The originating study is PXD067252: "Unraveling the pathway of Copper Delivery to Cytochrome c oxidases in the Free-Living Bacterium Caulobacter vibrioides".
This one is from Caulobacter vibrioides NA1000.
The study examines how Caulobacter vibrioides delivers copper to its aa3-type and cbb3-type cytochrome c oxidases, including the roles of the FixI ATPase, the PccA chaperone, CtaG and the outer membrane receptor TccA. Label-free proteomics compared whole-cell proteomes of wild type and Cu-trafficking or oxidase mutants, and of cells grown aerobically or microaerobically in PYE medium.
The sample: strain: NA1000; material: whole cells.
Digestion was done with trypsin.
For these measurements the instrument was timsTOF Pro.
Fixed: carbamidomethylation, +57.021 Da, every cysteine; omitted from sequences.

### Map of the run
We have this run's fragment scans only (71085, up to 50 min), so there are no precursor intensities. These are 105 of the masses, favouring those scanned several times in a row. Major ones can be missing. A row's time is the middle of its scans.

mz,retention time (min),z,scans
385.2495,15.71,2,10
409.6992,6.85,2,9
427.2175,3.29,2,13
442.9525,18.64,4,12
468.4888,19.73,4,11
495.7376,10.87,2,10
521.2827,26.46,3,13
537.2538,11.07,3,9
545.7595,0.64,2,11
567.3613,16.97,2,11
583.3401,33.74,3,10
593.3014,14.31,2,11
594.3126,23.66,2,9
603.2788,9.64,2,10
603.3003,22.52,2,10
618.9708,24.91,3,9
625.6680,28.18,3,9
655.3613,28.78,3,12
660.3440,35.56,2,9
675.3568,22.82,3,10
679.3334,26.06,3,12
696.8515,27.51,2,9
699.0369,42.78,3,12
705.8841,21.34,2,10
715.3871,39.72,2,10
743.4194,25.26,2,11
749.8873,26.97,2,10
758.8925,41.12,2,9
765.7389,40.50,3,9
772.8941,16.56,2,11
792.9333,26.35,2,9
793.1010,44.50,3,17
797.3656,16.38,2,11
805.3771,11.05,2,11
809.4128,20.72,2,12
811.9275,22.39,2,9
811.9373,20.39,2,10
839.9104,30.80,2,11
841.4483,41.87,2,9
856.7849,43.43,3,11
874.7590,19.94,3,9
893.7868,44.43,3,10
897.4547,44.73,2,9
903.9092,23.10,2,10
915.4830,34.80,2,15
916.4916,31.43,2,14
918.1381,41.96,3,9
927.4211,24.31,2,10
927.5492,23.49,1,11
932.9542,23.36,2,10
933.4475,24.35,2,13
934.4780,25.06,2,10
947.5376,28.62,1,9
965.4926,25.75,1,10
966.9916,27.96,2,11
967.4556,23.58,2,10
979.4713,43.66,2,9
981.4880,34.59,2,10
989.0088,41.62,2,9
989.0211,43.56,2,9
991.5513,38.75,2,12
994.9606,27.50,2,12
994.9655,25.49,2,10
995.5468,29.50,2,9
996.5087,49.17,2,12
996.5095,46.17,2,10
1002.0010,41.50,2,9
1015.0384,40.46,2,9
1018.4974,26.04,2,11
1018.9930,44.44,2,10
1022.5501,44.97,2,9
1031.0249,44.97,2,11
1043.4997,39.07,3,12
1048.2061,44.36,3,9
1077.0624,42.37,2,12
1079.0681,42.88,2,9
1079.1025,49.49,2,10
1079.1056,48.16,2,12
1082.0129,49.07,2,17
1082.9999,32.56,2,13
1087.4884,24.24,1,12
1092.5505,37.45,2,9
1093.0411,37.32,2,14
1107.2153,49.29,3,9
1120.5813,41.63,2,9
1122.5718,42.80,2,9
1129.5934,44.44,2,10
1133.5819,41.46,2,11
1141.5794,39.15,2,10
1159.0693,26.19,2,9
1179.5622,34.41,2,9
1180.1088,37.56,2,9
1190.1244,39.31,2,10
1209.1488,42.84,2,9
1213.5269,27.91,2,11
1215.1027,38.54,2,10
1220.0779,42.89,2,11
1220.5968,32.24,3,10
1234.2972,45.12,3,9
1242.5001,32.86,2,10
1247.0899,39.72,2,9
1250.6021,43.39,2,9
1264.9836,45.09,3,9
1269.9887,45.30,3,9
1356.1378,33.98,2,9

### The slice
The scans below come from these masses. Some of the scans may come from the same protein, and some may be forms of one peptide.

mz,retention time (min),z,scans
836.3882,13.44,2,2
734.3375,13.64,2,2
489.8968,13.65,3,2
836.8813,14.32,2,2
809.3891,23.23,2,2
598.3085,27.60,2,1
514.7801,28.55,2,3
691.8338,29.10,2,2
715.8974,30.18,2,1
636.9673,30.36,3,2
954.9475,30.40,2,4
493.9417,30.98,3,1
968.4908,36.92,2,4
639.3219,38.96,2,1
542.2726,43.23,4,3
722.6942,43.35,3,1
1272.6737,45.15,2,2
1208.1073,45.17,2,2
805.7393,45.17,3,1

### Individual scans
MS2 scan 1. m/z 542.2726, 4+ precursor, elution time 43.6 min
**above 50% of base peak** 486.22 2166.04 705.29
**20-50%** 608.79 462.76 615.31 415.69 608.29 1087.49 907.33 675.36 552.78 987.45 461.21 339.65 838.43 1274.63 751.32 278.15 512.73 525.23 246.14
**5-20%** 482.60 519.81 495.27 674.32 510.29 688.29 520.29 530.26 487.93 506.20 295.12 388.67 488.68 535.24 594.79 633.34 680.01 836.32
Ion assignments: 278.15 -> y2, 487.93 -> y12+++, 535.24 -> b11-H2O++, 608.29 -> b12++, 608.79 -> b12++ isotope, 615.31 -> y15+++, 633.34 -> y10++, 675.36 -> y5, 680.01 -> y17+++, 705.29 -> b7, 838.43 -> y6, 1087.49 -> b11
Matches:
1. AGGHMNHPVSVQLYHLFMK, probability 99%

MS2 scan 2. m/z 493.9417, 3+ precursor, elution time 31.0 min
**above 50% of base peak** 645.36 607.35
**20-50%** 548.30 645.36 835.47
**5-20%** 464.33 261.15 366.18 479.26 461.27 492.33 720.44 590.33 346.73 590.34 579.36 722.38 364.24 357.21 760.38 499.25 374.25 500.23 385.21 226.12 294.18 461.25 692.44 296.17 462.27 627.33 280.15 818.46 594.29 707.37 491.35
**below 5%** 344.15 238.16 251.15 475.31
Ion assignments: 251.15 -> int. IH, 261.15 -> y2, 357.21 -> y3-NH3, 364.24 -> int. IHI, 366.18 -> int. HID, 461.27 -> y4, 464.33 -> a4, 475.31 -> b4-NH3, 479.26 -> int. IHID, 492.33 -> b4, 499.25 -> int. PSSIN, 548.30 -> y5, 579.36 -> a5, 590.33 -> b5-NH3, 607.35 -> b5, 645.36 -> y6, 720.44 -> b6, 760.38 -> y7, 835.47 -> b7
Matches:
1. KIHIDIDPSSINK, probability 99%

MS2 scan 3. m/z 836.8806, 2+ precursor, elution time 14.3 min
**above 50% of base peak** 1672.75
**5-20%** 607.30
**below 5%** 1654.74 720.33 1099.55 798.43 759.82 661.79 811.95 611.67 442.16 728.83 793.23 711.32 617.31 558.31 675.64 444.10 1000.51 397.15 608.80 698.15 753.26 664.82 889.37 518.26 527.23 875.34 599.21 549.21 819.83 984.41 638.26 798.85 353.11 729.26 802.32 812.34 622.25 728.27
Ion assignments: 442.16 -> b4-H2O, 607.30 -> y11++, 664.82 -> y12++, 720.33 -> y13-NH3++, 728.27 -> b7-H2O, 728.83 -> y13++, 729.26 -> b7-NH3, 798.43 -> y7, 875.34 -> b8, 1099.55 -> y10, 1672.75 -> prec
Matches:
1. SEQN[Deamidated]NTAEHSTGQLR, probability 65%
2. SEQ[Deamidated]NNTAEHSTGQLR, probability 5%

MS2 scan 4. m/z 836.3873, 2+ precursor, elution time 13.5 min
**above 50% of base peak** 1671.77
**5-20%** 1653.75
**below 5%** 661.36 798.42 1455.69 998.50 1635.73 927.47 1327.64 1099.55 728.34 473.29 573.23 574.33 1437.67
Ion assignments: 473.29 -> y4, 573.23 -> b5, 574.33 -> y5, 661.36 -> y6, 728.34 -> y13++, 798.42 -> y7, 927.47 -> y8, 998.50 -> y9, 1099.55 -> y10, 1327.64 -> y12, 1437.67 -> y13-H2O, 1455.69 -> y13, 1671.77 -> prec
Matches:
1. SEQNNTAEHSTGQLR, probability 99%

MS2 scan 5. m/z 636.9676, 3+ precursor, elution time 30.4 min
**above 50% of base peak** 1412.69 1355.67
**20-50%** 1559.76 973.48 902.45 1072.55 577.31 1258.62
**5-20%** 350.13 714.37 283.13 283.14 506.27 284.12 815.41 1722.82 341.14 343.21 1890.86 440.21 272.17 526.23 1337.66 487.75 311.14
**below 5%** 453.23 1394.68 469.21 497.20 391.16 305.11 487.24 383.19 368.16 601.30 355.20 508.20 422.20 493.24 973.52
Ion assignments: 272.17 -> y2, 283.14 -> int. YF-CO, 284.12 -> int. PGE, 311.14 -> int. YF, 341.14 -> int. GPGE, 343.21 -> y3, 350.13 -> b3, 368.16 -> int. YFG, 383.19 -> int. PGEV, 469.21 -> a4, 487.24 -> y9++, 497.20 -> b4, 506.27 -> y4, 577.31 -> y5, 601.30 -> y11++, 714.37 -> y6, 815.41 -> y7, 902.45 -> y8, 973.48 -> y9, 1072.55 -> y10, 1258.62 -> y12, 1337.66 -> y13-H2O, 1355.67 -> y13, 1394.68 -> y14-H2O, 1412.69 -> y14, 1559.76 -> y15, 1722.82 -> y16
Matches:
1. GEYFGPGEVASTHAYAPR, probability 99%

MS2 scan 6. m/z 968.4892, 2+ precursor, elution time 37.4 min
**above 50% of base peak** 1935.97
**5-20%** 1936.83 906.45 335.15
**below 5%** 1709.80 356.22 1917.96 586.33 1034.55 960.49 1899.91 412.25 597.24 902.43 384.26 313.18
Ion assignments: 335.15 -> y2, 356.22 -> b3, 586.33 -> b5, 597.24 -> y4, 902.43 -> b8, 906.45 -> y7, 1034.55 -> y8, 1709.80 -> y14, 1935.97 -> prec
Matches:
1. ILEMVNSDKPVIFDCR, probability 90%

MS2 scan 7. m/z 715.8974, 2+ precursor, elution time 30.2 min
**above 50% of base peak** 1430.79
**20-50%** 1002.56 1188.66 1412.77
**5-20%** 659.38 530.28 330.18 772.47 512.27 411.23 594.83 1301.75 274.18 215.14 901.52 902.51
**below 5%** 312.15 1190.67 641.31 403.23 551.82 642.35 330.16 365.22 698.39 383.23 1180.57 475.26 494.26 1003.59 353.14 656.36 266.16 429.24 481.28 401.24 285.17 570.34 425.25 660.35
Ion assignments: 215.14 -> a2, 274.18 -> y2, 312.15 -> b3-H2O, 330.16 -> b3, 401.24 -> a4, 403.23 -> y3, 411.23 -> b4-H2O, 429.24 -> b4, 512.27 -> b5-H2O, 530.28 -> b5, 594.83 -> y10++, 641.31 -> b6-H2O, 642.35 -> y5-NH3, 659.38 -> y5, 772.47 -> y6, 901.52 -> y7, 902.51 -> y7 isotope, 1002.56 -> y8, 1188.66 -> y10, 1301.75 -> y11, 1430.79 -> prec
Matches:
1. ELSVTEIKQEVR, probability 99%

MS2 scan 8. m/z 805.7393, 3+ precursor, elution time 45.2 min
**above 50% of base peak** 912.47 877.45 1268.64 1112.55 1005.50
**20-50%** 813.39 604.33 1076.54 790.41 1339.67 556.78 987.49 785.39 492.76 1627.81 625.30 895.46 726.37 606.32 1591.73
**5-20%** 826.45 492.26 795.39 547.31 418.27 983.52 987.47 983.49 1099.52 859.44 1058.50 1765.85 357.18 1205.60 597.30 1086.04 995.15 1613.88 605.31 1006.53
Ion assignments: 357.18 -> int. AEVG, 418.27 -> y4, 547.31 -> y5, 604.33 -> y6, 790.41 -> y7, 795.39 -> b8-H2O, 813.39 -> b8, 859.44 -> y8-H2O, 877.45 -> y8, 912.47 -> b9, 983.49 -> b10, 987.49 -> y9-H2O, 1005.50 -> y9, 1076.54 -> y10, 1112.55 -> b11, 1268.64 -> b13, 1339.67 -> b14
Matches:
1. SPLSADELVAEVGAAQSWGEATVK, probability 98%

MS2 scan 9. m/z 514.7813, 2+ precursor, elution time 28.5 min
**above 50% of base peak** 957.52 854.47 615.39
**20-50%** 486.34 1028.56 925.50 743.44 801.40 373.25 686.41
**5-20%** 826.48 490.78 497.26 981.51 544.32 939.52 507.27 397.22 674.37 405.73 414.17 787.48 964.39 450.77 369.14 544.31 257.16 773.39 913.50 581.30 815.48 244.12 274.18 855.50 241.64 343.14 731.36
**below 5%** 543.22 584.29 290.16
Ion assignments: 257.16 -> y2-NH3, 274.18 -> y2, 343.14 -> b4, 373.25 -> y3, 486.34 -> y4, 543.22 -> b6, 615.39 -> y5, 686.41 -> y6, 743.44 -> y7, 826.48 -> y8, 939.52 -> y9-H2O, 957.52 -> y9, 1028.56 -> prec
Matches:
1. AMT[Dehydrated]GAEIVVR, probability 90%

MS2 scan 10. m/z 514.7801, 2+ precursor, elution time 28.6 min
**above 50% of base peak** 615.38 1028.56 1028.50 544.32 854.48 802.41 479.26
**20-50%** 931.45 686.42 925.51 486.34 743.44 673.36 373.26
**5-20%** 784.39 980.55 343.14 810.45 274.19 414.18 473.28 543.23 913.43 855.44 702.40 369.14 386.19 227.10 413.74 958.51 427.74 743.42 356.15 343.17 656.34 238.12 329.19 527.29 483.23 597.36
Same precursor as scan 9 and at about the same time. Recurring here: that scan's b4, b6, y2, y3, y4, y5, y6 and y7.
Ion assignments: 274.19 -> y2, 343.14 -> b4, 373.26 -> y3, 386.19 -> a5, 413.74 -> y8++, 414.18 -> b5, 479.26 -> y9++, 486.34 -> y4, 543.23 -> b6, 597.36 -> y5-H2O, 615.38 -> y5, 686.42 -> y6, 743.44 -> y7, 1028.56 -> prec
Matches:
1. AMT[Dehydrated]GAEIVVR, probability 90%

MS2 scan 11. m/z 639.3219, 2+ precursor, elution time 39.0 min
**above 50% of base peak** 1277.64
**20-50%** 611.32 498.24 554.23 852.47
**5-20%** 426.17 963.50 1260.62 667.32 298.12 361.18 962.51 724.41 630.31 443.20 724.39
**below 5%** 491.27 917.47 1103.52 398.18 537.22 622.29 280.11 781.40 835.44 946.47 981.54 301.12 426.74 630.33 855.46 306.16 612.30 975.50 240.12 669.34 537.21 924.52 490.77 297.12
Ion assignments: 280.11 -> b2-H2O, 298.12 -> b2, 306.16 -> y5++, 361.18 -> y3, 398.18 -> a3, 426.17 -> b3, 426.74 -> y7++, 443.20 -> int. WQQ, 490.77 -> y8++, 498.24 -> y4, 537.21 -> b4-NH3, 554.23 -> b4, 611.32 -> y5, 630.31 -> prec-H2O++, 667.32 -> b5, 724.41 -> y6, 835.44 -> y7-NH3, 852.47 -> y7, 917.47 -> b7, 962.51 -> y8-H2O, 963.50 -> y8-NH3, 1103.52 -> b9, 1277.64 -> prec
Matches:
1. [Gln->pyro-Glu]-QWQQLLHGER, probability 99%

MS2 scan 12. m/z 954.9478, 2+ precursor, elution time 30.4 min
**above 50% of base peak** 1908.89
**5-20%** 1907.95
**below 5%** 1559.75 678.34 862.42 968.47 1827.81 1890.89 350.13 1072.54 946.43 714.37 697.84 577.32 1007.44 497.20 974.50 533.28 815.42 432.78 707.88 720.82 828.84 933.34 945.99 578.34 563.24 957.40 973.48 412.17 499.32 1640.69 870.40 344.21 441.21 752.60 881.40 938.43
The same neutral mass as scan 5, at another charge and at about the same time. Shared peaks include scan 5's b3, b4, y5, y6, y7, y9, y10 and y15.
Ion assignments: 350.13 -> b3, 497.20 -> b4, 577.32 -> y5, 678.34 -> y13++, 697.84 -> y14-H2O++, 714.37 -> y6, 815.42 -> y7, 946.43 -> prec-NH3++, 973.48 -> y9, 1007.44 -> b10, 1072.54 -> y10, 1559.75 -> y15, 1908.89 -> prec
Matches:
1. GEYFGPGEVASTHAYAPR, probability 99%

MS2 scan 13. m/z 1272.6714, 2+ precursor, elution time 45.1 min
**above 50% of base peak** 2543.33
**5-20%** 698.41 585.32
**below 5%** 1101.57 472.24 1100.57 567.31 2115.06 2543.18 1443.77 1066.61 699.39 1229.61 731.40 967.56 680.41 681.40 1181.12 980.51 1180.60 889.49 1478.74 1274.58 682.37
Ion assignments: -
Matches: not identified
Some peaks fit a peptide that may have been co-isolated: IASAEILPTAVFTEPNTGSDLGALR (2+, m/z 1272.17): 472.24 -> b5, 585.32 -> b6, 698.41 -> b7, 731.40 -> y7, 1100.57 -> y11, 1229.61 -> y12, 1443.77 -> b14

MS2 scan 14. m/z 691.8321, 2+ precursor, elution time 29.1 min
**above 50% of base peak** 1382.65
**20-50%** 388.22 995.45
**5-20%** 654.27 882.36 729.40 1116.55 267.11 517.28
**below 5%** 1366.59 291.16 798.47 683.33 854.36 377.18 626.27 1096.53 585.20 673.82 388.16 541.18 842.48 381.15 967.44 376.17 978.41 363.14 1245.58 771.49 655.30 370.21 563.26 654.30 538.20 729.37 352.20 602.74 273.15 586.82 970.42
Ion assignments: 267.11 -> b2, 291.16 -> y3, 363.14 -> b3-H2O, 370.21 -> y4-H2O, 376.17 -> b6++, 381.15 -> b3, 388.16 -> int. NCL, 388.22 -> y4, 541.18 -> b4, 626.27 -> a5, 654.27 -> b5, 729.40 -> y7, 842.48 -> y8, 854.36 -> a7, 882.36 -> b7, 978.41 -> b8-NH3, 995.45 -> b8, 1116.55 -> y10, 1245.58 -> y11, 1382.65 -> prec
Matches:
1. HENCLPMIPSGK, probability 99%

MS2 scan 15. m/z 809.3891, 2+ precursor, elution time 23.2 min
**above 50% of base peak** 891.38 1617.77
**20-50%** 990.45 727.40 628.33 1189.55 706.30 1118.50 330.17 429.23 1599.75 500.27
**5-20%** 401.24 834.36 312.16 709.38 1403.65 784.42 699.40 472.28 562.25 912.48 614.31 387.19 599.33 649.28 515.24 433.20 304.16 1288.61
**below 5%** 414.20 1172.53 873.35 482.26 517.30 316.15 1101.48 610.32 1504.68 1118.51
Ion assignments: 304.16 -> y2, 312.16 -> b3-H2O, 316.15 -> int. TDV, 330.17 -> b3, 387.19 -> int. TDVA, 401.24 -> a4, 414.20 -> int. DVAQ, 429.23 -> b4, 433.20 -> y3, 472.28 -> a5, 482.26 -> b5-H2O, 500.27 -> b5, 562.25 -> y4, 610.32 -> b6-H2O, 628.33 -> b6, 649.28 -> y5, 699.40 -> a7, 706.30 -> y6, 727.40 -> b7, 784.42 -> b8, 834.36 -> y7, 891.38 -> y8, 912.48 -> b9, 990.45 -> y9, 1101.48 -> y10-NH3, 1118.50 -> y10, 1189.55 -> y11, 1288.61 -> y12, 1403.65 -> y13, 1504.68 -> y14, 1617.77 -> prec
Matches:
1. LTDVAQVGQGSEEER, probability 99%

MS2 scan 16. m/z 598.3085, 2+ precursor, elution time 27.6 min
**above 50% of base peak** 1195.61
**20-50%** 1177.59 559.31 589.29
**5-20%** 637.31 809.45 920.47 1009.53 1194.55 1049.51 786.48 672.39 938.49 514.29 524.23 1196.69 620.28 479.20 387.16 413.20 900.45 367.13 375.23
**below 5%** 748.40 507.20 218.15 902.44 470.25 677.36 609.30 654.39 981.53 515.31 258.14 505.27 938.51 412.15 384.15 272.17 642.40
Ion assignments: 258.14 -> y2-H2O, 375.23 -> y3, 387.16 -> b3, 413.20 -> int. PSVE, 505.27 -> y9++, 524.23 -> b4, 559.31 -> y5, 589.29 -> prec-H2O++, 637.31 -> b5, 654.39 -> y6-H2O, 672.39 -> y6, 809.45 -> y7, 902.44 -> b8-H2O, 920.47 -> b8, 938.49 -> y8, 1009.53 -> y9, 1049.51 -> b9, 1195.61 -> prec
Matches:
1. WAEHLPSVEK, probability 99%

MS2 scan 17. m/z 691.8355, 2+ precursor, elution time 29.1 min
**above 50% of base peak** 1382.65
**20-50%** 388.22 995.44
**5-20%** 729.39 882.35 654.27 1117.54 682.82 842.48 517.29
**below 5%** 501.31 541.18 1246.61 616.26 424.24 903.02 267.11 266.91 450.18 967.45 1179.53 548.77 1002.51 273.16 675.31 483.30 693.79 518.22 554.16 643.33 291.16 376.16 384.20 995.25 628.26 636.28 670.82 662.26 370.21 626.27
The same precursor as scan 14 and at about the same time. The peaks in common include that scan's b5, b6++, b7, b8, y3, y4, y7 and y8.
Ion assignments: 267.11 -> b2, 273.16 -> y3-H2O, 291.16 -> y3, 370.21 -> y4-H2O, 376.16 -> b6++, 388.22 -> y4, 483.30 -> y5-H2O, 501.31 -> y5, 541.18 -> b4, 626.27 -> a5, 654.27 -> b5, 682.82 -> prec-H2O++, 729.39 -> y7, 842.48 -> y8, 882.35 -> b7, 967.45 -> a8, 995.44 -> b8, 1002.51 -> y9, 1179.53 -> b10, 1382.65 -> prec
Matches:
1. HENCLPMIPSGK, probability 90%

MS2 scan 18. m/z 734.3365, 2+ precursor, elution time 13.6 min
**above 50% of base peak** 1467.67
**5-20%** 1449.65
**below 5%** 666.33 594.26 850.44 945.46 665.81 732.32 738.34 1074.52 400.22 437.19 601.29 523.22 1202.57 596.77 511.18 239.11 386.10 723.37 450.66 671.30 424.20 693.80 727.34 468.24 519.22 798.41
Ion assignments: 239.11 -> a2, 594.26 -> b6, 601.29 -> y12++, 665.81 -> y13++, 666.33 -> y6, 945.46 -> y9, 1467.67 -> prec
Matches:
1. HEQGAAHAAEGYAR, probability 90%

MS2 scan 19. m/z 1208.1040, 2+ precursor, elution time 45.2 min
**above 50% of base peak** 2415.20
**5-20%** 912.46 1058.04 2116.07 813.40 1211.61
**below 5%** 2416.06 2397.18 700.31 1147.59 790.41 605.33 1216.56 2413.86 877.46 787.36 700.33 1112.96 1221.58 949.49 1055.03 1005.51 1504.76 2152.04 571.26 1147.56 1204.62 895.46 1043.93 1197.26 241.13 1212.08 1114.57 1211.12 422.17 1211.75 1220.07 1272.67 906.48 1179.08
The same neutral mass as scan 8, at another charge and at about the same time. Shared peaks include that scan's b8, b9, y7, y8 and y9.
Ion assignments: 700.31 -> b7, 790.41 -> y7, 813.40 -> b8, 877.46 -> y8, 912.46 -> b9, 1005.51 -> y9, 1147.56 -> y11, 1204.62 -> y12, 1211.61 -> b12, 2152.04 -> b22-H2O, 2415.20 -> prec
Matches:
1. SPLSADELVAEVGAAQSWGEATVK, probability 90%

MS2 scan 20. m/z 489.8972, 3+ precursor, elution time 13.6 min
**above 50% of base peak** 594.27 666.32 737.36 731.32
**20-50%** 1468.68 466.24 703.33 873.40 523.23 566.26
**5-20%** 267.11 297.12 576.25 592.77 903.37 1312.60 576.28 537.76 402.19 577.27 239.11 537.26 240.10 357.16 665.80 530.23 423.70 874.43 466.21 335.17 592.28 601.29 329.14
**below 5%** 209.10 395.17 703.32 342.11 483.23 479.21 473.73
The same neutral mass as scan 18, in a different charge state and at about the same time. The peaks in common include scan 18's b6, y6, y12++ and y13++.
Ion assignments: 239.11 -> a2, 267.11 -> b2, 357.16 -> b7-H2O++, 395.17 -> b3, 466.24 -> y4, 523.23 -> b5, 530.23 -> b11++, 537.26 -> y11++, 537.76 -> y11++ isotope, 576.25 -> b6-H2O, 577.27 -> y5-H2O, 592.28 -> y12-H2O++, 592.77 -> y12-NH3++, 594.27 -> b6, 601.29 -> y12++, 665.80 -> y13++, 666.32 -> y6, 703.33 -> a7, 731.32 -> b7, 737.36 -> y7, 873.40 -> b9, 874.43 -> y8, 1312.60 -> y13-H2O
Matches:
1. HEQGAAHAAEGYAR, probability 99%

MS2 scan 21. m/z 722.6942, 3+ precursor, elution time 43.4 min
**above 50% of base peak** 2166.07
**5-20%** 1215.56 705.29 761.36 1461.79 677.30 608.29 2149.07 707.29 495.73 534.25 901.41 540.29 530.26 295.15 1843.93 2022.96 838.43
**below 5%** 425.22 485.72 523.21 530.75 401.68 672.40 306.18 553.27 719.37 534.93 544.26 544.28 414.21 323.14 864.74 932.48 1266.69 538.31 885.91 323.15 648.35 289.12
The same neutral mass as scan 1, in a different charge state and at about the same time. Shared peaks include scan 1's b7, b12++ and y6.
Ion assignments: 323.15 -> b4, 401.68 -> b8++, 425.22 -> y3, 485.72 -> b10-H2O++, 538.31 -> y4, 540.29 -> y8++, 544.26 -> b11++, 608.29 -> b12++, 677.30 -> a7, 705.29 -> b7, 838.43 -> y6, 901.41 -> b9, 1215.56 -> b12, 1461.79 -> y12, 1843.93 -> y15, 2166.07 -> prec
Matches:
1. AGGHMNHPVSVQLYHLFMK, probability 99%

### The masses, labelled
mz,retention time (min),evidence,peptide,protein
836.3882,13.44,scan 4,SEQNNTAEHSTGQLR,acrB
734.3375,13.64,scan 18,HEQGAAHAAEGYAR,Acetolactate synthase (A0A0H3CA17)
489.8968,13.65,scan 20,HEQGAAHAAEGYAR,Acetolactate synthase (A0A0H3CA17)
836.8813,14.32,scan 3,SEQN[Deamidated]NTAEHSTGQLR (uncertain),"acrB, if the peptide is right"
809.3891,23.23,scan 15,LTDVAQVGQGSEEER,acrB
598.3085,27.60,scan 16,WAEHLPSVEK,Alpha/beta hydrolase family protein (A0A0H3C8L2)
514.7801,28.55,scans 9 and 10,AMT[Dehydrated]GAEIVVR,Acetolactate synthase (A0A0H3CA17)
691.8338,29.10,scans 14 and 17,HENCLPMIPSGK,Acetolactate synthase (A0A0H3CA17)
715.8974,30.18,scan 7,ELSVTEIKQEVR,acrB
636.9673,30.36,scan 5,GEYFGPGEVASTHAYAPR,Acetolactate synthase (A0A0H3CA17)
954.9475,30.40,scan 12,GEYFGPGEVASTHAYAPR,Acetolactate synthase (A0A0H3CA17)
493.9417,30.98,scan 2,KIHIDIDPSSINK,Acetolactate synthase (A0A0H3CA17)
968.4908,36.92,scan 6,ILEMVNSDKPVIFDCR,Acetolactate synthase (A0A0H3CA17)
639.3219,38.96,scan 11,[Gln->pyro-Glu]-QWQQLLHGER,Acetolactate synthase (A0A0H3CA17)
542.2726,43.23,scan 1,AGGHMNHPVSVQLYHLFMK,Alpha/beta hydrolase family protein (A0A0H3C8L2)
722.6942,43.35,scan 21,AGGHMNHPVSVQLYHLFMK,Alpha/beta hydrolase family protein (A0A0H3C8L2)
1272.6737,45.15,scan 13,unknown,-
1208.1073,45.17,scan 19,SPLSADELVAEVGAAQSWGEATVK,Beta-lactamase repressor (A0A0H3C9S9)
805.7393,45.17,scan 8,SPLSADELVAEVGAAQSWGEATVK,Beta-lactamase repressor (A0A0H3C9S9)

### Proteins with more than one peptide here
- Scans 1, 16 and 21: 2 peptides of Alpha/beta hydrolase family protein (CCNA_01943, A0A0H3C8L2). These scans cover residues 37-55 and 192-201 of its 216 residues.
- Scans 2, 5, 6, 9, 10, 11, 12, 14, 17, 18 and 20: 7 peptides of Acetolactate synthase (CCNA_02185, A0A0H3CA17). These scans cover residues 19-28, 66-79, 186-203, 317-329, 501-510, 546-561 and 565-576 of its 601 residues.
- Scans 4, 7 and 15: 3 peptides of Cation/multidrug efflux pump AcrB (acrB, A0A0H3CCS3). These scans cover residues 2-16, 269-283 and 632-643 of its 1041 residues. Scan 3 may belong here too.